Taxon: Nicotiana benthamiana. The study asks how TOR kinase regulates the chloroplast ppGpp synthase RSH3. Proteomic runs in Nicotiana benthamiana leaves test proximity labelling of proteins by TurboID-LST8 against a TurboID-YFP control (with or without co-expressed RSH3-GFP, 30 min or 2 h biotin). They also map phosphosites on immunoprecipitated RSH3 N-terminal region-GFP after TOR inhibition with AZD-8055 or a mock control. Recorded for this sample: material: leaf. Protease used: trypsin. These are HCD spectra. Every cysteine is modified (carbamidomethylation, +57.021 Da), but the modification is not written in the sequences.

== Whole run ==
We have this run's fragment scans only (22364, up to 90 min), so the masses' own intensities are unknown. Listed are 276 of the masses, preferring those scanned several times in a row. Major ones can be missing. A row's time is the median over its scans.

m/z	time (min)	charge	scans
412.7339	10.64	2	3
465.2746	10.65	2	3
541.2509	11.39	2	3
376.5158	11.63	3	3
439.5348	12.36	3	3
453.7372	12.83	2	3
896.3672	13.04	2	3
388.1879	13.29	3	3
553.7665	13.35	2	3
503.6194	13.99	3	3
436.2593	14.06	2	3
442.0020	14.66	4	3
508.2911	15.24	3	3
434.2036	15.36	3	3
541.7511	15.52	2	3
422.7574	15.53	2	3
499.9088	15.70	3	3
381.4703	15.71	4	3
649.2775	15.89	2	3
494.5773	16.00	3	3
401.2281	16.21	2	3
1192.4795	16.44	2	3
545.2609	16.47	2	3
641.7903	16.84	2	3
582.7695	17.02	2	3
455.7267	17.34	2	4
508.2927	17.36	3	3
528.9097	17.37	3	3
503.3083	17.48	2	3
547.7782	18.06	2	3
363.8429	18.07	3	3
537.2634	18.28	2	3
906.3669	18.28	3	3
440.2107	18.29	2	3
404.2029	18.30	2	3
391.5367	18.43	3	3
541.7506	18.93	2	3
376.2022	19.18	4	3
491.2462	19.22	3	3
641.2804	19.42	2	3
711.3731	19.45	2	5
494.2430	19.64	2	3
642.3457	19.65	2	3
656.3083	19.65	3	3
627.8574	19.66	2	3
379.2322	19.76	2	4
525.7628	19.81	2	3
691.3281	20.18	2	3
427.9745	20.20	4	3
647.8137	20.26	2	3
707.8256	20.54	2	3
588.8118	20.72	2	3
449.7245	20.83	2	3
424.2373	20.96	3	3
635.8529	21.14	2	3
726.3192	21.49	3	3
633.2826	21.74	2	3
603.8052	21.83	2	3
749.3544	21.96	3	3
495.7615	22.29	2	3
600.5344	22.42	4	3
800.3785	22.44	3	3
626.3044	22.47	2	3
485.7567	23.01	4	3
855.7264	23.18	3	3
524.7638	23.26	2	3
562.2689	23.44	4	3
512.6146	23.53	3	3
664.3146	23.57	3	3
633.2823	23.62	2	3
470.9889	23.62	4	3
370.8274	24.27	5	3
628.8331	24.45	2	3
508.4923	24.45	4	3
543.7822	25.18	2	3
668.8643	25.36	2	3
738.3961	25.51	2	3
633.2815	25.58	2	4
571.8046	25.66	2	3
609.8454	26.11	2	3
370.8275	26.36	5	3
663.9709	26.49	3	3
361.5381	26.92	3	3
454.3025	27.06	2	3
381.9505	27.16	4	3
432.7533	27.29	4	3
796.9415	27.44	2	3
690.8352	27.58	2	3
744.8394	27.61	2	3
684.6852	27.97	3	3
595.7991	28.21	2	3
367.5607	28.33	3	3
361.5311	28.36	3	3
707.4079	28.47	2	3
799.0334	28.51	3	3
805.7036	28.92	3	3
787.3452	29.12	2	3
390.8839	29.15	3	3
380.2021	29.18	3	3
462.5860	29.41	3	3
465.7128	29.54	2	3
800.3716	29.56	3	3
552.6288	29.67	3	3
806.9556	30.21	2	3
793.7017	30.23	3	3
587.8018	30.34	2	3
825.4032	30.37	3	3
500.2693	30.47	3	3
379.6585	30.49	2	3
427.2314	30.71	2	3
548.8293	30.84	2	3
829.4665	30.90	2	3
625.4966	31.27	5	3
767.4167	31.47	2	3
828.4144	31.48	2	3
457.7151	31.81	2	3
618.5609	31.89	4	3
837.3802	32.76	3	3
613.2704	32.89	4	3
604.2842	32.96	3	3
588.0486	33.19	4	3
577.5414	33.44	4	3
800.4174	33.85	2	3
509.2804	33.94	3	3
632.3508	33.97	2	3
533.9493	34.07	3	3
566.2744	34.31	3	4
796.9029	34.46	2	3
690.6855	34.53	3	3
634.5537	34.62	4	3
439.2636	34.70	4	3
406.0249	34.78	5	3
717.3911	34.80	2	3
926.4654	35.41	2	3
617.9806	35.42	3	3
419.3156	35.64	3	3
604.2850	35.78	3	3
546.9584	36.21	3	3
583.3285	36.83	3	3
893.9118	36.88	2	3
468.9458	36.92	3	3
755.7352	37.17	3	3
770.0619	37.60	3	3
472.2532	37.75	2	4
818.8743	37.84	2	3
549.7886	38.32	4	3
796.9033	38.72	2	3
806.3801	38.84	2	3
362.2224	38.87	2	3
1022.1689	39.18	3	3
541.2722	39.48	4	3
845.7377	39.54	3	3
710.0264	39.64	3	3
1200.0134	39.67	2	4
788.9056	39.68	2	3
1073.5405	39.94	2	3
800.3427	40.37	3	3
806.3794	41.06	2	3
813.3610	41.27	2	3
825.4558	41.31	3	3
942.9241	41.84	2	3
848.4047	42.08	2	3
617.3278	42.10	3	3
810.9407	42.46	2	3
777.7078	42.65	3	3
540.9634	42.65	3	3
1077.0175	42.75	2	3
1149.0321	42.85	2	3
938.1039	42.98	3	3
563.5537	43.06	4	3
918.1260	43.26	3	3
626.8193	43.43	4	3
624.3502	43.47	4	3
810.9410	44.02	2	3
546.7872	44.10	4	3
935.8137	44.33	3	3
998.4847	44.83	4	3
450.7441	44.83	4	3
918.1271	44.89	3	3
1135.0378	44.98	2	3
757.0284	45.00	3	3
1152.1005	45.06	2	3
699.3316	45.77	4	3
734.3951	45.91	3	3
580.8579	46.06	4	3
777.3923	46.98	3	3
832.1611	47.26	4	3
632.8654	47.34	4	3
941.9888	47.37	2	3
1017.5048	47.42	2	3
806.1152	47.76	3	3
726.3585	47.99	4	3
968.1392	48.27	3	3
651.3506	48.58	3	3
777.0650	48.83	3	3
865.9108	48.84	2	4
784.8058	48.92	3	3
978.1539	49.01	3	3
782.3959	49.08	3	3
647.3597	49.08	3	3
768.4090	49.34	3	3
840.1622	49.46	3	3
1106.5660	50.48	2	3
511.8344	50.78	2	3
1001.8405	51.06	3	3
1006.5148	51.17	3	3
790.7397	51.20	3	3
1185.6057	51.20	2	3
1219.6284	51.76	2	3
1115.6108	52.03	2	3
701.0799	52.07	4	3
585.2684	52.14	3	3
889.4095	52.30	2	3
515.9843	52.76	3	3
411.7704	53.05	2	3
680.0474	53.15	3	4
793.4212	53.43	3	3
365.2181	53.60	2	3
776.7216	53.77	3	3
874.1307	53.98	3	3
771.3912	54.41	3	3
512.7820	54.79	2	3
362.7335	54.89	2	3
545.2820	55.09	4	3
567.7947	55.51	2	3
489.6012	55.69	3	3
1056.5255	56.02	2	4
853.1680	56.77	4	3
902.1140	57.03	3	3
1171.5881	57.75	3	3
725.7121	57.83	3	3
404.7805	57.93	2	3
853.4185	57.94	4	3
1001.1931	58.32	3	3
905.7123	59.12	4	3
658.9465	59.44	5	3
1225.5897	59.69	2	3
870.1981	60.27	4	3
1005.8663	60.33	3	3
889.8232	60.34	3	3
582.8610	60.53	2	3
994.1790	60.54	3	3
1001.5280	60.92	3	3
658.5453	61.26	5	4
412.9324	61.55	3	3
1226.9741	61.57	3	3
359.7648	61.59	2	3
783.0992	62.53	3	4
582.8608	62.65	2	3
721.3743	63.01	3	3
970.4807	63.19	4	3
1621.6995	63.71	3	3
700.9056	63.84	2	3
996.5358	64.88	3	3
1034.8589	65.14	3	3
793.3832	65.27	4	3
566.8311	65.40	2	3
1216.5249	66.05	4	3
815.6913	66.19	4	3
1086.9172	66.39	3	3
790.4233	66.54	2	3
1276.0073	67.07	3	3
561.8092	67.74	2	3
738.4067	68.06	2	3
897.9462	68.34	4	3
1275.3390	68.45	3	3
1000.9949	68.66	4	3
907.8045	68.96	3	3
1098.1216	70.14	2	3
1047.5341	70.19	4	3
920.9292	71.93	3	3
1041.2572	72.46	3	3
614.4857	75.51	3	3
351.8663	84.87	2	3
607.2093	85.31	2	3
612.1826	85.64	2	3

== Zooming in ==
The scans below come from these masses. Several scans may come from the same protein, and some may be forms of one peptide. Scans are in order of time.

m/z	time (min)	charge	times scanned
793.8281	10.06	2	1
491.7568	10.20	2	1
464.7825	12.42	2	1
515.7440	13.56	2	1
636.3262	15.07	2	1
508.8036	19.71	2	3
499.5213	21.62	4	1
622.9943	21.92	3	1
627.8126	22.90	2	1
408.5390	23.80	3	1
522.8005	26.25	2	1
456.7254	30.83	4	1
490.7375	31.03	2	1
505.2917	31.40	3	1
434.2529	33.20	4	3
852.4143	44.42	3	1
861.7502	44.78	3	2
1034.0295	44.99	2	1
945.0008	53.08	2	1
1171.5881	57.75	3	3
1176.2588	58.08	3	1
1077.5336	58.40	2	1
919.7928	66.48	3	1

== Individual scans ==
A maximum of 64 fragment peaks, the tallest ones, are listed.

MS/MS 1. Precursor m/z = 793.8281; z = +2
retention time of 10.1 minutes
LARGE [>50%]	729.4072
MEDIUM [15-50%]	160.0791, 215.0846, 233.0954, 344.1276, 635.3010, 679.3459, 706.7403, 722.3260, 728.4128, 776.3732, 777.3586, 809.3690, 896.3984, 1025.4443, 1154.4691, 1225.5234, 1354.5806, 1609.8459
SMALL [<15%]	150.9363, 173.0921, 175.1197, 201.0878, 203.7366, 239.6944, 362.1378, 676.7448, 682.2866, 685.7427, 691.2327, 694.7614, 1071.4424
Peak identities:
m/z 173.0921: internal-EA-CO
m/z 201.0878: internal-EA
m/z 215.0846: b2-H2O+
m/z 233.0954: b2+
m/z 344.1276: b3-H2O+
m/z 362.1378: b3+
m/z 635.3010: y7+
m/z 722.3260: y8+
m/z 809.3690: y9+
m/z 896.3984: y10+
m/z 1025.4443: y11+
m/z 1154.4691: y12+
m/z 1225.5234: y13+
m/z 1354.5806: y14+
Top candidate: MTEAEESSSGSGEASK 0.99
Protein: Ubiquitin carboxyl-terminal hydrolase (LOC104226433, A0A1U7WPX5, Nicotiana sylvestris)

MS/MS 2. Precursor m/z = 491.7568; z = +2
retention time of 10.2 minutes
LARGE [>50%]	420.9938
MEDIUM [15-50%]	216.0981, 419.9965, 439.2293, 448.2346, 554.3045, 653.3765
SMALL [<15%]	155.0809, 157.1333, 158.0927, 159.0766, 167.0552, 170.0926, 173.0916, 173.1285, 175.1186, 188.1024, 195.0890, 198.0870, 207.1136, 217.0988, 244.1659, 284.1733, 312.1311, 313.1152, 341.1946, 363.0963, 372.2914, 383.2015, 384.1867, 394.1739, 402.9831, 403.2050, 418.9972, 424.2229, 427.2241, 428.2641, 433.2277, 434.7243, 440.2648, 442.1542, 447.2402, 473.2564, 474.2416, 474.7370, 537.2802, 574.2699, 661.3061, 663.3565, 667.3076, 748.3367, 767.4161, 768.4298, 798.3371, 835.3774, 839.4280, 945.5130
Peak identities:
m/z 188.1024: a3+
m/z 198.0870: b3-H2O+
m/z 216.0981: b3+
m/z 217.0988: b3+ M+1
m/z 284.1733: y2+
m/z 312.1311: b4-H2O+
m/z 313.1152: b4-NH3+
m/z 341.1946: y3+
m/z 440.2648: y4+
m/z 537.2802: y5-NH3+
m/z 554.3045: y5+
m/z 653.3765: y6+
m/z 767.4161: y7+
Top candidate: GGTNVNVGHK 0.99
Protein: BURP domain protein RD22 isoform X1 (LOC107796869, A0A1S4AET1, Nicotiana tabacum)
Apparently also in the isolation window: FSSSGGGGGGGR [z=2] - y1+ 175.1186, y5+ 403.2050, y8+ 574.2699, y9+ 661.3061, y10+ 748.3367

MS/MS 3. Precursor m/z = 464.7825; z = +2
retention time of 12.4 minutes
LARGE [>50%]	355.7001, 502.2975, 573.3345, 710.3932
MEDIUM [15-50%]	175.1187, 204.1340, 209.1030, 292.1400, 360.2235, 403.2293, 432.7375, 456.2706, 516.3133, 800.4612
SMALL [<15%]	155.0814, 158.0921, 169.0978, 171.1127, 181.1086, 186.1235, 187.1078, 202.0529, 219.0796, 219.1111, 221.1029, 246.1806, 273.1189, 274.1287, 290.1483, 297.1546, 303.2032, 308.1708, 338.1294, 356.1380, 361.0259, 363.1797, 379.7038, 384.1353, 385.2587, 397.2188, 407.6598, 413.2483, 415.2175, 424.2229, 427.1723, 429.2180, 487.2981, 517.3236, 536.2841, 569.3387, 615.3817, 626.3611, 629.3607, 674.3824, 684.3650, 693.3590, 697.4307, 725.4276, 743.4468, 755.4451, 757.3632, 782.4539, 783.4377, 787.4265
Peak identities:
m/z 169.0978: b2-NH3+
m/z 186.1235: b2+
m/z 187.1078: y2-NH3+
m/z 204.1340: y2+
m/z 297.1546: b3-NH3+
m/z 303.2032: y3+
m/z 360.2235: y4+
m/z 413.2483: b4+
m/z 456.2706: precursor-NH3++
m/z 516.3133: y6+
m/z 569.3387: b6+
m/z 615.3817: y7+
m/z 626.3611: b7+
m/z 697.4307: a8+
m/z 725.4276: b8+
m/z 743.4468: y8+
m/z 782.4539: b9+
m/z 783.4377: y9-NH3+
m/z 800.4612: y9+
Top candidate: KGQVGVGVGK 0.99
Protein: Small ribosomal subunit protein uS5c (LOC104236721, A0A1U7XA87, Nicotiana sylvestris)
Apparently also in the isolation window: AM(+15.99)HAVIDR [z=2] - y1+ 175.1187, b2+ 219.0796, b3+ 356.1380, y3+ 403.2293, b4+ 427.1723, y4+ 502.2975, y5+ 573.3345, y6+ 710.3932

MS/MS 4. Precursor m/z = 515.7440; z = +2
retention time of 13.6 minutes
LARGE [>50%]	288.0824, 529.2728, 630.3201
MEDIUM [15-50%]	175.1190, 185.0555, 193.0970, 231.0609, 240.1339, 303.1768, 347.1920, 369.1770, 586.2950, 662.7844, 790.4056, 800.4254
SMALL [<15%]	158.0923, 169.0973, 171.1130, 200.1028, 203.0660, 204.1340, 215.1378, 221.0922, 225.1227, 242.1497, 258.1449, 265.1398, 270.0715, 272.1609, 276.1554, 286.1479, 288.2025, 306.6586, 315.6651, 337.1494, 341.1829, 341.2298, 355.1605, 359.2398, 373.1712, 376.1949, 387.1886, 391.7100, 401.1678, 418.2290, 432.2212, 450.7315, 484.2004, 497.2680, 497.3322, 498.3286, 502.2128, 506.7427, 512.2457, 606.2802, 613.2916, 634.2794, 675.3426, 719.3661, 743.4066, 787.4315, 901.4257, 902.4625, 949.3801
Peak identities:
m/z 158.0923: y1-NH3+
m/z 171.1130: internal-GL
m/z 175.1190: y1+
m/z 203.0660: a2+
m/z 215.1378: internal-LT
m/z 231.0609: b2+
m/z 265.1398: y4++
m/z 270.0715: b3-H2O+
m/z 272.1609: internal-GLT
m/z 286.1479: y2-NH3+
m/z 288.0824: b3+
m/z 303.1768: y2+
m/z 306.6586: y5-H2O++
m/z 315.6651: y5++
m/z 337.1494: internal-PEQ-H2O
m/z 355.1605: internal-PEQ
m/z 373.1712: a4+
m/z 387.1886: internal-DGLT
m/z 391.7100: y7-H2O++
m/z 401.1678: b4+
m/z 432.2212: y3+
m/z 484.2004: b5-H2O+
m/z 502.2128: b5+
m/z 506.7427: precursor-H2O++
m/z 512.2457: y4-NH3+
m/z 529.2728: y4+
m/z 613.2916: y5-NH3+
m/z 630.3201: y5+
m/z 743.4066: y6+
m/z 800.4254: y7+
Top candidate: DDGLTPEQR 0.99
Protein: Small EDRK-rich factor 2-like (LOC104222519, A0A1U7WCV1, Nicotiana sylvestris)

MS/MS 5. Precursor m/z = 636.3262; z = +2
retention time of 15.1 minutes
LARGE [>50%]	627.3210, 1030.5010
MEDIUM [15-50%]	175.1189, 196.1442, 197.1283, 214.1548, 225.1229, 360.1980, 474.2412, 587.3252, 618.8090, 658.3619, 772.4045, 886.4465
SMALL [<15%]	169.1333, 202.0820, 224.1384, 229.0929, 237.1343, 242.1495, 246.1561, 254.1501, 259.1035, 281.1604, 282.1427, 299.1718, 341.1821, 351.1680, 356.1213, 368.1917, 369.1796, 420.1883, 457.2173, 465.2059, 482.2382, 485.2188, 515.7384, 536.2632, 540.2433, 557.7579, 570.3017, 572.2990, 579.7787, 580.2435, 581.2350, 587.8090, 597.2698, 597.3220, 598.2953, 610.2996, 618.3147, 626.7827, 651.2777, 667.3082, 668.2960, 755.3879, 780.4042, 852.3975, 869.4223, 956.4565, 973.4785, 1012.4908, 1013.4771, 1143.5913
Peak identities:
m/z 175.1189: y1+
m/z 202.0820: internal-SN
m/z 214.1548: a2+
m/z 224.1384: b2-H2O+
m/z 225.1229: b2-NH3+
m/z 229.0929: internal-NN
m/z 242.1495: b2+
m/z 246.1561: y2+
m/z 259.1035: internal-GSN
m/z 281.1604: b3-H2O+
m/z 282.1427: b3-NH3+
m/z 299.1718: b3+
m/z 360.1980: y3+
m/z 368.1917: b4-H2O+
m/z 369.1796: b4-NH3+
m/z 457.2173: y4-NH3+
m/z 474.2412: y4+
m/z 482.2382: b5-H2O+
m/z 570.3017: y5-NH3+
m/z 572.2990: y11++
m/z 587.3252: y5+
m/z 627.3210: precursor-H2O++
m/z 658.3619: y6+
m/z 667.3082: b7-H2O+
m/z 668.2960: b7-NH3+
m/z 772.4045: y7+
m/z 780.4042: b8-H2O+
m/z 869.4223: y8-NH3+
m/z 886.4465: y8+
m/z 956.4565: y9-NH3+
m/z 973.4785: y9+
m/z 1012.4908: y10-H2O+
m/z 1013.4771: y10-NH3+
m/z 1030.5010: y10+
m/z 1143.5913: y11+
Top candidate: QLGSNNALNNAR 0.99
Protein: Small ribosomal subunit protein uS5c (LOC104236721, A0A1U7XA87, Nicotiana sylvestris)

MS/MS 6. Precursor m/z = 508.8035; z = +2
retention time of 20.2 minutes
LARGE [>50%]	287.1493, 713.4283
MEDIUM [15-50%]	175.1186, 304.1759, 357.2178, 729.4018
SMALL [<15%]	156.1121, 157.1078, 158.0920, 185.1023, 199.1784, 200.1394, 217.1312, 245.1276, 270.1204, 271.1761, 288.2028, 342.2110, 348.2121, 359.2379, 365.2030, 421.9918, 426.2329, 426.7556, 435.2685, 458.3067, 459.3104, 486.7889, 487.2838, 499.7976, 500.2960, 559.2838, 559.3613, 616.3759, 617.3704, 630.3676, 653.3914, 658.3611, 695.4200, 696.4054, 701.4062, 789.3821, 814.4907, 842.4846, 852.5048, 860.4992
Peak identities:
m/z 157.1078: y1-H2O+
m/z 158.0920: y1-NH3+
m/z 175.1186: y1+
m/z 271.1761: y2-NH3+
m/z 287.1493: b2-NH3+
m/z 288.2028: y2+
m/z 304.1759: b2+
m/z 342.2110: y3-NH3+
m/z 348.2121: y7-H2O++
m/z 357.2178: y7++
m/z 359.2379: y3+
m/z 365.2030: b7++
m/z 426.2329: internal-PGTVA
m/z 426.7556: y8-NH3++
m/z 435.2685: y8++
m/z 458.3067: y4+
m/z 499.7976: precursor-H2O++
m/z 616.3759: y6+
m/z 630.3676: a6+
m/z 658.3611: b6+
m/z 695.4200: y7-H2O+
m/z 696.4054: y7-NH3+
m/z 701.4062: a7+
m/z 713.4283: y7+
m/z 729.4018: b7+
m/z 814.4907: a8+
m/z 842.4846: b8+
m/z 852.5048: y8-NH3+
Top candidate: FRPGTVALR 0.99
Protein: Histone H3.2 (B34, Q76MV0, Nicotiana tabacum)

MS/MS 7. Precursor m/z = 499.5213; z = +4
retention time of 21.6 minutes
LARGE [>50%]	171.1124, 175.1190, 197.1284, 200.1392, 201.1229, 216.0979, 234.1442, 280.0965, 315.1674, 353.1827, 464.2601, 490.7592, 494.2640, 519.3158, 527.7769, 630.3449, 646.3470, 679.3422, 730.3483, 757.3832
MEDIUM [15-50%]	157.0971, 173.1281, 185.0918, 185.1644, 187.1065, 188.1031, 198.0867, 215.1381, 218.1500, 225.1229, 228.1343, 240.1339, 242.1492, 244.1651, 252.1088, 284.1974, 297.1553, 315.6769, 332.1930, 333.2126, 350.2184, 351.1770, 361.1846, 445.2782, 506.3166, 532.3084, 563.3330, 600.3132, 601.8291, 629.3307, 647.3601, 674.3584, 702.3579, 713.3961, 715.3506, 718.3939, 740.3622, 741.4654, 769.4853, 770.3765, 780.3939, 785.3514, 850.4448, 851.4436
Peak identities:
m/z 252.1088: b2+
m/z 315.6769: y5++
m/z 351.1770: b3+
m/z 464.2601: b4+
m/z 527.7769: b9++
m/z 563.3330: b5+
m/z 630.3449: y5+
m/z 674.3584: b12-H2O++
Top candidate: NHVLVPEHQPLTPEEKK 0.90
Protein: DNA-directed RNA polymerases II and IV subunit 5A-like (LOC104225432, A0A1U7WLI4, Nicotiana sylvestris)

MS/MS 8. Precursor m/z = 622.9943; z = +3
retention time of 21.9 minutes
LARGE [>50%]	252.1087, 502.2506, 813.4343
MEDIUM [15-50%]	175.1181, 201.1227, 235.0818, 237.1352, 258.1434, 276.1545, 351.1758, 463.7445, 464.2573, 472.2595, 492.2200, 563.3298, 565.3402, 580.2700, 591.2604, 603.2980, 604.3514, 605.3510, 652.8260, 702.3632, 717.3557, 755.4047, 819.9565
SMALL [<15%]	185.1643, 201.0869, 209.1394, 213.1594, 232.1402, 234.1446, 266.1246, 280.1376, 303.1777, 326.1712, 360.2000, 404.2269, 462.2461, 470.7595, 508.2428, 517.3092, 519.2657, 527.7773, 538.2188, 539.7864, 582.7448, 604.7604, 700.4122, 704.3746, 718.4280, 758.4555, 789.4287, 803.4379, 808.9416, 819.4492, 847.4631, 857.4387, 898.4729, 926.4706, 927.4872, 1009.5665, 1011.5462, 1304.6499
Compared with scan 7, the neutral mass is about 128.10 Da lighter. Recurring here: scan 7's b2+, b3+, b4+, b5+ and b9++. Moved by the same mass: that scan's y5+ to 502.2506 (y4+ here).
Peak identities:
m/z 185.1643: internal-VL-CO
m/z 209.1394: internal-HV-CO
m/z 213.1594: internal-VL
m/z 235.0818: b2-NH3+
m/z 237.1352: internal-HV
m/z 252.1087: b2+
m/z 258.1434: y2-H2O+
m/z 266.1246: internal-HQ
m/z 276.1545: y2+
m/z 326.1712: internal-VPE
m/z 351.1758: b3+
m/z 462.2461: y8-H2O++
m/z 463.7445: b8++
m/z 464.2573: b4+
m/z 492.2200: internal-PEHQ
m/z 502.2506: y4+
m/z 519.2657: b9-NH3++
m/z 527.7773: b9++
m/z 539.7864: y9++
m/z 563.3298: b5+
m/z 603.2980: y5+
m/z 652.8260: y11++
m/z 702.3632: y12++
m/z 789.4287: b7+
m/z 813.4343: y7+
m/z 926.4706: b8+
m/z 1304.6499: y11+
Top candidate: NHVLVPEHQPLTPEEK 0.99
Protein: DNA-directed RNA polymerases II and IV subunit 5A-like (LOC104225432, A0A1U7WLI4, Nicotiana sylvestris)

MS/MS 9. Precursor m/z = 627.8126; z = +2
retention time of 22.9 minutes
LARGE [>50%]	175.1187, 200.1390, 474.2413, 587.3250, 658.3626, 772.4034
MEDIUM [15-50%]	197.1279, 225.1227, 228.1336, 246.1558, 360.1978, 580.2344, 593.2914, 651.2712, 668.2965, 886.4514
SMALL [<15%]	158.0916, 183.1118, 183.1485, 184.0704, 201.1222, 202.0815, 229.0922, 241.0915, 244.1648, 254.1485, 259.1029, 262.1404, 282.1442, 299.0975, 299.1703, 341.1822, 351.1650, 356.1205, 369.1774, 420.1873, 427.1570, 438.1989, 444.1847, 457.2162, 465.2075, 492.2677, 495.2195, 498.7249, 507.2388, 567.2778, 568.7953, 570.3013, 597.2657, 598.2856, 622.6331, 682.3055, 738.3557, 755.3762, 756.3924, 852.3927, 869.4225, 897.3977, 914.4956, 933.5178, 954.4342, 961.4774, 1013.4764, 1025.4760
Compared with scan 5, this peptide measures about 17.03 Da lighter. The peaks in common include that scan's y1+, y2+, y3+, y4+, y5+, y6+, y7+ and y8+. Moved by the same mass: that scan's b2+ to 225.1227, b3+ to 282.1442.
Peak identities:
m/z 158.0916: y1-NH3+
m/z 175.1187: y1+
m/z 184.0704: internal-SN-H2O
m/z 197.1279: a2+
m/z 200.1390: internal-LN-CO
m/z 202.0815: internal-SN
m/z 225.1227: b2+
m/z 228.1336: internal-LN
m/z 229.0922: internal-NN
m/z 241.0915: internal-GSN-H2O
m/z 246.1558: y2+
m/z 254.1485: a3+
m/z 259.1029: internal-GSN
m/z 282.1442: b3+
m/z 299.1703: internal-NAL
m/z 341.1822: a4+
m/z 351.1650: b4-H2O+
m/z 360.1978: y3+
m/z 369.1774: b4+
m/z 457.2162: y4-NH3+
m/z 465.2075: b5-H2O+
m/z 474.2413: y4+
m/z 507.2388: y10-NH3++
m/z 570.3013: y5-NH3+
m/z 580.2344: b6-NH3+
m/z 587.3250: y5+
m/z 597.2657: b6+
m/z 651.2712: b7-NH3+
m/z 658.3626: y6+
m/z 668.2965: b7+
m/z 755.3762: y7-NH3+
m/z 772.4034: y7+
m/z 869.4225: y8-NH3+
m/z 886.4514: y8+
m/z 1013.4764: y10-NH3+
Top candidate: (-17.03)-QLGSNNALNNAR 0.99
Protein: Small ribosomal subunit protein uS5c (LOC104236721, A0A1U7XA87, Nicotiana sylvestris)

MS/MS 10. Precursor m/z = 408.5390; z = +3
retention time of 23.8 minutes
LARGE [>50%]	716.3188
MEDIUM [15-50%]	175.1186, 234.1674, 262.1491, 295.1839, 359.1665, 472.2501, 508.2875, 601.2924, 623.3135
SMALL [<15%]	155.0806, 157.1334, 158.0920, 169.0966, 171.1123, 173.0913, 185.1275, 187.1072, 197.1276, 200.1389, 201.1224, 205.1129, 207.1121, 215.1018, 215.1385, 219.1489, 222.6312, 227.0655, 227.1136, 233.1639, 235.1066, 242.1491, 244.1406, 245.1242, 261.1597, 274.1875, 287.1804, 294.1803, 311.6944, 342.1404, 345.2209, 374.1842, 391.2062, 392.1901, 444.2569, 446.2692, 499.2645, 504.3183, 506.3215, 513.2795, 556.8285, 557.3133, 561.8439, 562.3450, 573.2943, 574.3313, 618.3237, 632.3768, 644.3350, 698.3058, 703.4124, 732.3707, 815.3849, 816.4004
Peak identities:
m/z 158.0920: y1-NH3+
m/z 175.1186: y1+
m/z 187.1072: internal-DV-CO
m/z 205.1129: y3++
m/z 207.1121: internal-FS-CO
m/z 215.1018: internal-DV
m/z 227.1136: b2-NH3+
m/z 235.1066: internal-FS
m/z 244.1406: b2+
m/z 245.1242: y2-NH3+
m/z 262.1491: y2+
m/z 342.1404: b3-NH3+
m/z 359.1665: b3+
m/z 391.2062: y3-H2O+
m/z 392.1901: y3-NH3+
m/z 444.2569: a4+
m/z 472.2501: b4+
m/z 508.2875: y4+
m/z 573.2943: a5+
m/z 601.2924: b5+
m/z 623.3135: y5+
m/z 698.3058: b6-H2O+
m/z 716.3188: b6+
m/z 815.3849: b7+
Top candidate: SRDLEDVFSR 0.99
Protein: Serine/arginine-rich splicing factor RS2Z33-like (LOC104226220, A0A1U7WP89, Nicotiana sylvestris)

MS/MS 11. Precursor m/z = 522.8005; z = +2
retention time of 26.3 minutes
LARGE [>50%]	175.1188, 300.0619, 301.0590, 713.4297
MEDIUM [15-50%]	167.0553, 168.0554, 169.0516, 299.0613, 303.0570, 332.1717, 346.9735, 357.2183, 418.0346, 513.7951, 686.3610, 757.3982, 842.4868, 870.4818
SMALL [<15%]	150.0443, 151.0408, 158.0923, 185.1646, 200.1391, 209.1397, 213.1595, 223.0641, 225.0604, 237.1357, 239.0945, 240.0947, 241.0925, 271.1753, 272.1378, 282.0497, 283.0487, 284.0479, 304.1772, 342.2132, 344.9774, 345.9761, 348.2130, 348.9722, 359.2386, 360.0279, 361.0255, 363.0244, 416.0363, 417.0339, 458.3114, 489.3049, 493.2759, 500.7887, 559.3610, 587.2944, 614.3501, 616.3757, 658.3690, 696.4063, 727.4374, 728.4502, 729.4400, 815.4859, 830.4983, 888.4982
Against scan 6, this peptide measures about 27.99 Da heavier. The peaks in common include that scan's y1+, y3+, y4+, y6+, y7+ and y7++. Shifted by that mass: that scan's b2+ to 332.1717, b6+ to 686.3610, b7+ to 757.3982, b8+ to 870.4818.
Peak identities:
m/z 158.0923: y1-NH3+
m/z 175.1188: y1+
m/z 271.1753: y2-NH3+
m/z 304.1772: a2+
m/z 332.1717: b2+
m/z 342.2132: y3-NH3+
m/z 348.2130: y7-H2O++
m/z 357.2183: y7++
m/z 359.2386: y3+
m/z 458.3114: y4+
m/z 513.7951: precursor-H2O++
m/z 559.3610: y5+
m/z 587.2944: b5+
m/z 616.3757: y6+
m/z 658.3690: a6+
m/z 686.3610: b6+
m/z 696.4063: y7-NH3+
m/z 713.4297: y7+
m/z 757.3982: b7+
m/z 842.4868: a8+
m/z 870.4818: b8+
Top candidate: (+27.99)-FRPGTVALR 0.85; something else 0.15
Protein: Histone H3.2 (B34, Q76MV0, Nicotiana tabacum)

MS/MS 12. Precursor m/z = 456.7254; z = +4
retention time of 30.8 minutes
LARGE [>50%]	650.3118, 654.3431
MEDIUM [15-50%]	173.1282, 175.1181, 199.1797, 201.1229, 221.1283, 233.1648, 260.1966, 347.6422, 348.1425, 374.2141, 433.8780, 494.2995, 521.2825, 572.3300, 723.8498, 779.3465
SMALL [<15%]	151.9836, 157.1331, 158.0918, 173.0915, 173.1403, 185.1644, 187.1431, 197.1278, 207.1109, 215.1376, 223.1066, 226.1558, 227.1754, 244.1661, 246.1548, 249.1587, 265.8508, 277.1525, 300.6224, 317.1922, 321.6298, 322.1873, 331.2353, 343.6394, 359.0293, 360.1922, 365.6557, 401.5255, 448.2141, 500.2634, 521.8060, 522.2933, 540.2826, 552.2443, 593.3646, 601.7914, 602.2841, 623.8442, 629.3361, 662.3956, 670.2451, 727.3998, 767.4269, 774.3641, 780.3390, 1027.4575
Peak identities:
m/z 158.0918: y1-NH3+
m/z 175.1181: y1+
m/z 246.1548: y2+
m/z 249.1587: a2+
m/z 277.1525: b2+
m/z 317.1922: y3+
m/z 360.1922: b3-H2O+
m/z 374.2141: y4+
m/z 401.5255: y11+++
m/z 433.8780: y12+++
m/z 521.2825: y5+
m/z 601.7914: y11++
m/z 650.3118: y12++
m/z 723.8498: y13++
m/z 774.3641: y14++
Top candidate: YLTFPHRSEGDFGAAR 0.99
Protein: Small ribosomal subunit protein uS5c (LOC104236721, A0A1U7XA87, Nicotiana sylvestris)

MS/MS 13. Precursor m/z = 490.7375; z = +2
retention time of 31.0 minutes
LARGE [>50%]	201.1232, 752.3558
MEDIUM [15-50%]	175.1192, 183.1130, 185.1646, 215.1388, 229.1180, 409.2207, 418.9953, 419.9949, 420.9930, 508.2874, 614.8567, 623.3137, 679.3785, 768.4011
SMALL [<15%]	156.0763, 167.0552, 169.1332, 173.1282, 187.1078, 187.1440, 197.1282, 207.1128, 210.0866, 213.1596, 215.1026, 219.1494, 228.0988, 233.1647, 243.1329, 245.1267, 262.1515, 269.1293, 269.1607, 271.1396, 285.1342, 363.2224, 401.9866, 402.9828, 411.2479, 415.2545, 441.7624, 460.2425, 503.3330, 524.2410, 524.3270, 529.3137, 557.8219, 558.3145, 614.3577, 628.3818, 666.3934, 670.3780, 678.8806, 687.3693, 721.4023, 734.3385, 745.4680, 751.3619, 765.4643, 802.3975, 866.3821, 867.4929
Compared with scan 10, the neutral mass is about 243.13 Da lighter. Shared peaks include that scan's y1+, y2+, y4+ and y5+. Moved by the same mass: scan 10's b4+ to 229.1180 (b2+ here).
Peak identities:
m/z 175.1192: y1+
m/z 201.1232: a2+
m/z 229.1180: b2+
m/z 245.1267: y2-NH3+
m/z 262.1515: y2+
m/z 409.2207: y3+
m/z 508.2874: y4+
m/z 623.3137: y5+
m/z 752.3558: y6+
Top candidate: DLEDVFSR 0.99
Protein: Serine/arginine-rich splicing factor RS2Z33-like (LOC104226220, A0A1U7WP89, Nicotiana sylvestris)

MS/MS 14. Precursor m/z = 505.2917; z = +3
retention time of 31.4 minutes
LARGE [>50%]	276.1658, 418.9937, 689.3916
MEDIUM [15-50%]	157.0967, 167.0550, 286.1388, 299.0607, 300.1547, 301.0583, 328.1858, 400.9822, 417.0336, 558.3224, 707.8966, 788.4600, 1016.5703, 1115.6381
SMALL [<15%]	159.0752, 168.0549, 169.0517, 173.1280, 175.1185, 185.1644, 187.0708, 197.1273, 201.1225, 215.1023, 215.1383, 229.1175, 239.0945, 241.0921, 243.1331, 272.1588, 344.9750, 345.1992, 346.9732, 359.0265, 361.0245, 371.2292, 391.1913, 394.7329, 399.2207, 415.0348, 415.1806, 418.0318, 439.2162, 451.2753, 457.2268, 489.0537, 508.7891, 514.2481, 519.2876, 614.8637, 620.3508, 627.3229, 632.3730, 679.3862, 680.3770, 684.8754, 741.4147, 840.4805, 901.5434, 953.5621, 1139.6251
Peak identities:
m/z 157.0967: b2+
m/z 159.0752: internal-GE-CO
m/z 175.1185: y1+
m/z 187.0708: internal-GE
m/z 201.1225: internal-DI-CO
m/z 215.1023: internal-VD
m/z 215.1383: internal-EI-CO
m/z 229.1175: internal-DI
m/z 243.1331: internal-EI
m/z 276.1658: y2+
m/z 286.1388: b3+
m/z 300.1547: internal-GEI
m/z 328.1858: internal-IVD
m/z 345.1992: y6++
m/z 371.2292: a4+
m/z 391.1913: y3+
m/z 394.7329: y7++
m/z 399.2207: b4+
m/z 451.2753: y8++
m/z 457.2268: internal-EIVD
m/z 508.7891: y9++
m/z 519.2876: y4+
m/z 558.3224: y10++
m/z 614.8637: y11++
m/z 632.3730: y5+
m/z 679.3862: y12++
m/z 689.3916: y6+
m/z 707.8966: y13++
m/z 788.4600: y7+
m/z 901.5434: y8+
m/z 1016.5703: y9+
m/z 1115.6381: y10+
Top candidate: VGEIVDIVGLKDTR 0.99
Protein: Elongation factor TuB, chloroplastic (TUFB, Q43364, Nicotiana sylvestris)

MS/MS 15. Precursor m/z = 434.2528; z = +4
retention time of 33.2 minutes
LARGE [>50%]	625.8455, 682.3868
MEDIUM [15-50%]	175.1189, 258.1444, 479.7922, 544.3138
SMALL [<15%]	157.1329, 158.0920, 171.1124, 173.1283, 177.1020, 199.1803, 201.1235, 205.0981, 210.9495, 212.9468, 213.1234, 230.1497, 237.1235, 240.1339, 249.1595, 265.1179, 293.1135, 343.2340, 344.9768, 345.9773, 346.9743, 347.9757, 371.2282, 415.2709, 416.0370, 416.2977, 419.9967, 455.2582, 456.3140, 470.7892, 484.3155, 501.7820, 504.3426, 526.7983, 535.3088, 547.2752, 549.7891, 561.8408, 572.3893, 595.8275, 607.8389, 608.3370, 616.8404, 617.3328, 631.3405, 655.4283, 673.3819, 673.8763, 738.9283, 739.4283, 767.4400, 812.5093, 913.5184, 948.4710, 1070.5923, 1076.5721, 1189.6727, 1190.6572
Peak identities:
m/z 171.1124: internal-GI
m/z 173.1283: a2+
m/z 201.1235: b2+
m/z 230.1497: a3+
m/z 240.1339: b3-H2O+
m/z 258.1444: b3+
m/z 265.1179: internal-YE-CO
m/z 293.1135: internal-YE
m/z 343.2340: a4+
m/z 371.2282: b4+
m/z 455.2582: y12+++
m/z 456.3140: a5+
m/z 484.3155: b5+
m/z 616.8404: y11-H2O++
m/z 617.3328: y11-NH3++
m/z 625.8455: y11++
m/z 673.3819: y12-H2O++
m/z 673.8763: y12-NH3++
m/z 682.3868: y12++
m/z 738.9283: y13++
m/z 739.4283: y13++ M+1
m/z 767.4400: y14++
Top candidate: LSGILMGGVVIVYERK 0.50; something else 0.50
Protein: Sister chromatid cohesion 1 protein 1 (LOC104229481, A0A1U7WT01, Nicotiana sylvestris), if the peptide is right

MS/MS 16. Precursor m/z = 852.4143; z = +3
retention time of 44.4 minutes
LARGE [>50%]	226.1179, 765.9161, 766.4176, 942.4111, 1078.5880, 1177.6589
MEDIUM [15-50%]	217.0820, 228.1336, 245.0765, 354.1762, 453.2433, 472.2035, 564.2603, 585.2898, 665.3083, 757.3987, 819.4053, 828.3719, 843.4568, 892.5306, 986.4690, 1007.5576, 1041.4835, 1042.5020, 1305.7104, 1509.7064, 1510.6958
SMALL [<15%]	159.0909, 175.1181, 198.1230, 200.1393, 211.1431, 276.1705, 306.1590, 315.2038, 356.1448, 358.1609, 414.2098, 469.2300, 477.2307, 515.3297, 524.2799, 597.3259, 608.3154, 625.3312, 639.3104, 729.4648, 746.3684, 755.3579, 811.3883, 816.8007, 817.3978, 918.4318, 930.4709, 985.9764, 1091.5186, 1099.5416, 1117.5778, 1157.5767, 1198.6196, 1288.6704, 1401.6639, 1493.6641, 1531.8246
Peak identities:
m/z 159.0909: immonium W
m/z 217.0820: a2+
m/z 245.0765: b2+
m/z 356.1448: internal-PEE
m/z 358.1609: b3+
m/z 414.2098: internal-NLW
m/z 469.2300: internal-PEEL
m/z 472.2035: b4+
m/z 477.2307: y4+
m/z 564.2603: y5+
m/z 585.2898: b5+
m/z 665.3083: y6+
m/z 755.3579: y13++
m/z 819.4053: y14++
m/z 828.3719: y7+
m/z 918.4318: b7+
m/z 942.4111: y8+
m/z 985.9764: y16++
m/z 1041.4835: y9+
m/z 1099.5416: y18++
m/z 1401.6639: b11+
m/z 1509.7064: y13+
Top candidate: DEINLWFKPEELVNYTSNSEK 0.99
Protein: Nucleoside diphosphate kinase 3 (LOC107782115, A0AC58SHZ7, Nicotiana tabacum)
Apparently also in the isolation window: ATPQQVADYTLNLLR [z=2] - y1+ 175.1181, y4+ 515.3297, b6+ 625.3312, y6+ 729.4648, b8+ 811.3883, y8+ 1007.5576, y9+ 1078.5880, y10+ 1177.6589, y11+ 1305.7104

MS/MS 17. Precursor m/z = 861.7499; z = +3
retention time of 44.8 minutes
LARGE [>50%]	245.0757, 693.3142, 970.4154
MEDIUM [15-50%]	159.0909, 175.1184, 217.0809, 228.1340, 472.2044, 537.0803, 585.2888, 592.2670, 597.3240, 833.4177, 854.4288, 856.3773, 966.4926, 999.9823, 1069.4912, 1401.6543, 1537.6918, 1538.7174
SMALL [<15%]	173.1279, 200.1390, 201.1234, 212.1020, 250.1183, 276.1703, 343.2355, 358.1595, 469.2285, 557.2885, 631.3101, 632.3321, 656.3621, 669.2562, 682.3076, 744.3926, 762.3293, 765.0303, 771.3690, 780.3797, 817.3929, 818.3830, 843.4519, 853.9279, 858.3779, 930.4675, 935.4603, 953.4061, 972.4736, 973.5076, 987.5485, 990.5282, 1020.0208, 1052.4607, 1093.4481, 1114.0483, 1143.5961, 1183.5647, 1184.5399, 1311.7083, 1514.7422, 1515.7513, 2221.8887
Peak identities:
m/z 159.0909: immonium W
m/z 200.1390: internal-IN-CO
m/z 217.0809: a2+
m/z 228.1340: internal-IN
m/z 245.0757: b2+
m/z 276.1703: internal-FK
m/z 358.1595: b3+
m/z 469.2285: internal-PEEL
m/z 472.2044: b4+
m/z 585.2888: b5+
m/z 592.2670: y5+
m/z 693.3142: y6+
m/z 771.3690: b6+
m/z 833.4177: y14++
m/z 856.3773: y7+
m/z 970.4154: y8+
m/z 999.9823: y16++
m/z 1052.4607: y9-NH3+
m/z 1069.4912: y9+
m/z 1143.5961: b9+
m/z 1401.6543: b11+
m/z 1514.7422: b12+
m/z 1515.7513: b12+ M+1
m/z 1537.6918: y13+
Top candidate: DEINLWFKPEELVNYTSNS(+27.99)EK 0.45; DEINLWFKPEELVNYTS(+27.99)NSEK 0.40; something else 0.15
Protein: Nucleoside diphosphate kinase 3 (LOC107782115, A0AC58SHZ7, Nicotiana tabacum)

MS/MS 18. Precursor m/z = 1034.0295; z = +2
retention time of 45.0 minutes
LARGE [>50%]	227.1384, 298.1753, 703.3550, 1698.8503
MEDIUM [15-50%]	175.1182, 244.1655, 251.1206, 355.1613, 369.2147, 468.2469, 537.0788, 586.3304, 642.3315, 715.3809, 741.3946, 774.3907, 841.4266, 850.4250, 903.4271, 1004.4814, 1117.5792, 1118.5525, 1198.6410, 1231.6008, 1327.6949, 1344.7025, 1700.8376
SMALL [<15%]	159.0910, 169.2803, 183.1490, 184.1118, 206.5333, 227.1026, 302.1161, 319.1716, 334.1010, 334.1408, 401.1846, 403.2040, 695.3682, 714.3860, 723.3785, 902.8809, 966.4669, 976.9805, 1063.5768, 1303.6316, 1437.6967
Peak identities:
m/z 159.0910: immonium W
m/z 175.1182: y1+
m/z 227.1026: internal-PE
m/z 227.1384: b2+
m/z 298.1753: b3+
m/z 319.1716: y3+
m/z 355.1613: internal-PEQ
m/z 369.2147: b4+
m/z 468.2469: internal-PEQL
m/z 703.3550: y6+
m/z 723.3785: b7+
m/z 774.3907: y7+
m/z 841.4266: y15-NH3++
m/z 903.4271: y8+
m/z 1004.4814: y9+
m/z 1063.5768: b10+
m/z 1117.5792: y10+
m/z 1231.6008: y11+
m/z 1344.7025: y12+
m/z 1698.8503: y15+
Top candidate: (+42.01)-AIAAPEQLNLTEAPTWGSR 0.99
Protein: Cyclin-dependent kinase C-2-like (LOC104234805, A0A1U7XJS8, Nicotiana sylvestris)

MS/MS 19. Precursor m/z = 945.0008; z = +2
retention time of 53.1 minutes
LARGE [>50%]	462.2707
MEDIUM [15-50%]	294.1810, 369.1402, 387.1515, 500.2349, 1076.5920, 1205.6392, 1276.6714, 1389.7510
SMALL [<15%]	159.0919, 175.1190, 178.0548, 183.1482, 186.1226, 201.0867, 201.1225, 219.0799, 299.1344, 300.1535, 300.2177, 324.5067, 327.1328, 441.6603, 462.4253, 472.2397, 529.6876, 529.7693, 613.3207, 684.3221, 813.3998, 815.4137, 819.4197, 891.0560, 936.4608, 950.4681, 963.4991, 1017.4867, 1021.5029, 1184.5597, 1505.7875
Peak identities:
m/z 201.0867: b2+
m/z 201.1225: internal-IS
m/z 294.1810: y2+
m/z 300.1535: internal-ADI
m/z 369.1402: b4-H2O+
m/z 387.1515: b4+
m/z 462.2707: y4+
m/z 472.2397: a5+
m/z 500.2349: b5+
m/z 613.3207: b6+
m/z 813.3998: b8+
m/z 963.4991: y9+
m/z 1076.5920: y10+
m/z 1205.6392: y11+
m/z 1276.6714: y12+
m/z 1389.7510: y13+
Top candidate: EAADIIAEISDSVIPAFK 0.99
Protein: RNA helicase (LOC104218735, A0A1U7VHP2, Nicotiana sylvestris)

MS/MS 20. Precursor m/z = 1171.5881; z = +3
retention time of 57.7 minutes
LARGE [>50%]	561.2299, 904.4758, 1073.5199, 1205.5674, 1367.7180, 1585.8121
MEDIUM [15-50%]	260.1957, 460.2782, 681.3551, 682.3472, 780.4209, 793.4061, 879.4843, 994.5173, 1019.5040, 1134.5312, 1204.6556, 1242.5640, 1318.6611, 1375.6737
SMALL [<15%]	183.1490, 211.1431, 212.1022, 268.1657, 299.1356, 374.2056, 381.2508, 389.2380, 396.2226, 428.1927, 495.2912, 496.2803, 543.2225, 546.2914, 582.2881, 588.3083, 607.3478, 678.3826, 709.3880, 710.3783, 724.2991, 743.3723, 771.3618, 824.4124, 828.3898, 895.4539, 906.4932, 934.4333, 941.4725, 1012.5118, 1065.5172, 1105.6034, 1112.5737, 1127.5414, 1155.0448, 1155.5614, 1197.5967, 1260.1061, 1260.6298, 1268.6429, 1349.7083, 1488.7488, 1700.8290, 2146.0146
Peak identities:
m/z 183.1490: internal-PL-CO
m/z 211.1431: internal-PL
m/z 212.1022: internal-GGP
m/z 260.1957: y2+
m/z 268.1657: internal-GPL
m/z 299.1356: internal-PGGS
m/z 374.2056: internal-PLY
m/z 381.2508: internal-PLGL
m/z 389.2380: y3+
m/z 460.2782: y4+
m/z 495.2912: b6+
m/z 561.2299: internal-PGGSFD
m/z 607.3478: y5+
m/z 678.3826: y6+
m/z 681.3551: b8+
m/z 780.4209: b9+
m/z 793.4061: y15++
m/z 879.4843: b10+
m/z 904.4758: y8+
m/z 994.5173: b11+
m/z 1019.5040: y9+
m/z 1073.5199: y21++
m/z 1134.5312: y10+
m/z 1155.0448: y22++
m/z 1204.6556: b13+
m/z 1205.5674: y11+
m/z 1260.1061: y24++
m/z 1318.6611: y12+
m/z 1349.7083: b14-H2O+
m/z 1367.7180: b14+
m/z 1375.6737: y13+
m/z 1488.7488: y14+
m/z 1585.8121: y15+
m/z 1700.8290: y16+
m/z 2146.0146: y21+
Top candidate: VAGGPLGEVVDPLYPGGSFDPLGLADDPEAFAELK 0.99
Protein: a variant or close relative of Chlorophyll a-b binding protein 21, chloroplastic (CAB21, P27493, Nicotiana tabacum)

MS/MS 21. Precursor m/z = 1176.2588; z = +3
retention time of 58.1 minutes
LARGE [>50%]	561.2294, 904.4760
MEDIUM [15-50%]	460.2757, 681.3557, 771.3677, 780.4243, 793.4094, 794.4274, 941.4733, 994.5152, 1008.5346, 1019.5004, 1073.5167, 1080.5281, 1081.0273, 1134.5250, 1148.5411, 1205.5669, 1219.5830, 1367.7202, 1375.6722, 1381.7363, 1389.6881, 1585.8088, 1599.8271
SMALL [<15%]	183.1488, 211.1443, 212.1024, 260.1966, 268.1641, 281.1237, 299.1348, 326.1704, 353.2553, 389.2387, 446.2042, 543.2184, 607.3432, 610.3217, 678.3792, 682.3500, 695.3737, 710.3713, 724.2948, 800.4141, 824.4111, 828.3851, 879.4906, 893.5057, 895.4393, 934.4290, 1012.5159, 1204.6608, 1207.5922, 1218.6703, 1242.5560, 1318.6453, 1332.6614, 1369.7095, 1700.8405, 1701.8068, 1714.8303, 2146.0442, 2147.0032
Peak identities:
m/z 183.1488: internal-PL-CO
m/z 211.1443: internal-PL
m/z 212.1024: internal-GGP
m/z 260.1966: y2+
m/z 268.1641: internal-GPL
m/z 299.1348: internal-PGGS
m/z 326.1704: internal-DPL
m/z 389.2387: y3+
m/z 446.2042: internal-PGGSF
m/z 460.2757: y4+
m/z 561.2294: internal-PGGSFD
m/z 607.3432: y5+
m/z 678.3792: y6+
m/z 695.3737: b8+
m/z 793.4094: y15++
m/z 893.5057: b10+
m/z 904.4760: y8+
m/z 1008.5346: b11+
m/z 1019.5004: y9+
m/z 1073.5167: y21++
m/z 1134.5250: y10+
m/z 1205.5669: y11+
m/z 1218.6703: b13+
m/z 1318.6453: y12+
m/z 1375.6722: y13+
m/z 1381.7363: b14+
m/z 1585.8088: y15+
m/z 1700.8405: y16+
m/z 2146.0442: y21+
Top candidate: IAGGPLGEVVDPLYPGGSFDPLGLADDPEAFAELK 0.65; VAGGPLGEVIDPLYPGGSFDPLGLADDPEAFAELK 0.20; something else 0.15

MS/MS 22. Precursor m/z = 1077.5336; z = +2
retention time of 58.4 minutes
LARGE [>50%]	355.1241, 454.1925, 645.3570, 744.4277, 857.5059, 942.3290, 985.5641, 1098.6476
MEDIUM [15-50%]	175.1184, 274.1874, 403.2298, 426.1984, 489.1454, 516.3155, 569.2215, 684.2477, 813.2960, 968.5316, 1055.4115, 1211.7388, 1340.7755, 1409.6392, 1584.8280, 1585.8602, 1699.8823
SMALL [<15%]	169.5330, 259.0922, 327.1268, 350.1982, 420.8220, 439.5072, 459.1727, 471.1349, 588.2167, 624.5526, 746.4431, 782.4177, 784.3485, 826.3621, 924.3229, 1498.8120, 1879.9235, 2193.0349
Peak identities:
m/z 175.1184: y1+
m/z 259.0922: internal-EE
m/z 274.1874: y2+
m/z 327.1268: a3+
m/z 355.1241: b3+
m/z 403.2298: y3+
m/z 426.1984: a4+
m/z 454.1925: b4+
m/z 459.1727: internal-VDDE
m/z 489.1454: internal-DDEE
m/z 516.3155: y4+
m/z 569.2215: b5+
m/z 645.3570: y5+
m/z 684.2477: b6+
m/z 744.4277: y6+
m/z 813.2960: b7+
m/z 857.5059: y7+
m/z 924.3229: b8-H2O+
m/z 942.3290: b8+
m/z 968.5316: y8-H2O+
m/z 1055.4115: b9+
Top candidate: (-17.03)-QDQVDDEELLELVELEVR 0.90
Protein: Elongation factor TuB, chloroplastic (TUFB, Q43364, Nicotiana sylvestris)

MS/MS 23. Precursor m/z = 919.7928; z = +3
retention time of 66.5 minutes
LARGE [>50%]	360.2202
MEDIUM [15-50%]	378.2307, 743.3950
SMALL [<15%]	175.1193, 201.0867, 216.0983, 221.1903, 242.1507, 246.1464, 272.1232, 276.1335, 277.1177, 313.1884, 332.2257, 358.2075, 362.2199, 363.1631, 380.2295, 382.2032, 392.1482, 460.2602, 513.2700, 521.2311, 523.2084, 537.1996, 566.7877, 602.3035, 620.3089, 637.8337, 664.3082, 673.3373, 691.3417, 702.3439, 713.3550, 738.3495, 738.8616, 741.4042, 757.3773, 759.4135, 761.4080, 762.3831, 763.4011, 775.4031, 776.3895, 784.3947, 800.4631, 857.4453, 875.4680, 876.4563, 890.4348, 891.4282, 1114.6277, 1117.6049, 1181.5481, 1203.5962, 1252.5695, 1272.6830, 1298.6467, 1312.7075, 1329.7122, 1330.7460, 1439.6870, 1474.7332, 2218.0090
Peak identities:
m/z 246.1464: y2+
m/z 276.1335: b2+
m/z 363.1631: b3+
m/z 521.2311: b5+
m/z 602.3035: b6-H2O+
m/z 620.3089: b6+
m/z 673.3373: b7-H2O+
m/z 691.3417: b7+
m/z 762.3831: b8+
m/z 857.4453: b9-H2O+
m/z 875.4680: b9+
m/z 890.4348: y8-H2O+
m/z 1203.5962: b12+
m/z 1474.7332: b15+
Top candidate: FQSSAVAALQEAAEAYLVGLFEDTNL 0.90
Protein: Histone H3.2 (B34, Q76MV0, Nicotiana tabacum)

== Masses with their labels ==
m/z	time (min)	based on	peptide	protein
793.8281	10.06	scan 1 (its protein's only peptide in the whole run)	MTEAEESSSGSGEASK	Ubiquitin carboxyl-terminal hydrolase (A0A1U7WPX5) (rests on one peptide)
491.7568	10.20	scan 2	GGTNVNVGHK	BURP domain protein RD22 isoform X1 (A0A1S4AET1)
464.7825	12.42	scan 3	KGQVGVGVGK	Small ribosomal subunit protein uS5c (A0A1U7XA87)
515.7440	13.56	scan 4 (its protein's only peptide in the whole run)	DDGLTPEQR	Small EDRK-rich factor 2-like (A0A1U7WCV1) (rests on one peptide)
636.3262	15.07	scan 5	QLGSNNALNNAR	Small ribosomal subunit protein uS5c (A0A1U7XA87)
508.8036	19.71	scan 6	FRPGTVALR	B34
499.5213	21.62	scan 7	NHVLVPEHQPLTPEEKK	DNA-directed RNA polymerases II and IV subunit 5A-like (A0A1U7WLI4)
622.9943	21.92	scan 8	NHVLVPEHQPLTPEEK	DNA-directed RNA polymerases II and IV subunit 5A-like (A0A1U7WLI4)
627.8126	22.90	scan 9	(-17.03)-QLGSNNALNNAR	Small ribosomal subunit protein uS5c (A0A1U7XA87)
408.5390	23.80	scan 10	SRDLEDVFSR	Serine/arginine-rich splicing factor RS2Z33-like (A0A1U7WP89)
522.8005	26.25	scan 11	(+27.99)-FRPGTVALR	B34
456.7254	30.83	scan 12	YLTFPHRSEGDFGAAR	Small ribosomal subunit protein uS5c (A0A1U7XA87)
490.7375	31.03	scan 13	DLEDVFSR	Serine/arginine-rich splicing factor RS2Z33-like (A0A1U7WP89)
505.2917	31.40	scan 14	VGEIVDIVGLKDTR	TUFB
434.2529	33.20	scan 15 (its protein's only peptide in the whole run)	LSGILMGGVVIVYERK (only a guess)	Sister chromatid cohesion 1 protein 1 (A0A1U7WT01), if the peptide is right (rests on one peptide)
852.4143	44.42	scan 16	DEINLWFKPEELVNYTSNSEK	Nucleoside diphosphate kinase 3 (A0AC58SHZ7)
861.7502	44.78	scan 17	DEINLWFKPEELVNYTSNS(+27.99)EK (site uncertain)	Nucleoside diphosphate kinase 3 (A0AC58SHZ7)
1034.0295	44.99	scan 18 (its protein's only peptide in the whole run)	(+42.01)-AIAAPEQLNLTEAPTWGSR	Cyclin-dependent kinase C-2-like (A0A1U7XJS8) (rests on one peptide)
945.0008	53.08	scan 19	EAADIIAEISDSVIPAFK	RNA helicase (A0A1U7VHP2)
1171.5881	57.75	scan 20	VAGGPLGEVVDPLYPGGSFDPLGLADDPEAFAELK	a variant or close relative of CAB21
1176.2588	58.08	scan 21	IAGGPLGEVVDPLYPGGSFDPLGLADDPEAFAELK (uncertain)	-
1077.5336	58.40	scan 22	(-17.03)-QDQVDDEELLELVELEVR	TUFB
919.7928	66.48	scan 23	FQSSAVAALQEAAEAYLVGLFEDTNL	B34

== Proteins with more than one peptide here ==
- Scans 3, 5, 9 and 12: 3 peptides of Small ribosomal subunit protein uS5c (LOC104236721, A0A1U7XA87, Nicotiana sylvestris). These scans cover residues 173-182, 209-224 and 258-269 of its 297 residues.
- Scans 6, 11 and 23: 2 peptides of Histone H3.2 (B34, Q76MV0, Nicotiana tabacum). These scans cover residues 42-50 and 85-110 of its 136 residues.
- Scans 7 and 8: 2 peptides of DNA-directed RNA polymerases II and IV subunit 5A-like (LOC104225432, A0A1U7WLI4, Nicotiana sylvestris). These scans cover residues 137-153 of its 206 residues.
- Scans 10 and 13: 2 peptides of Serine/arginine-rich splicing factor RS2Z33-like (LOC104226220, A0A1U7WP89, Nicotiana sylvestris). These scans cover residues 24-33 of its 316 residues.
- Scans 14 and 22: 2 peptides of Elongation factor TuB, chloroplastic (TUFB, Q43364, Nicotiana sylvestris). These scans cover residues 214-231 and 325-338 of its 485 residues.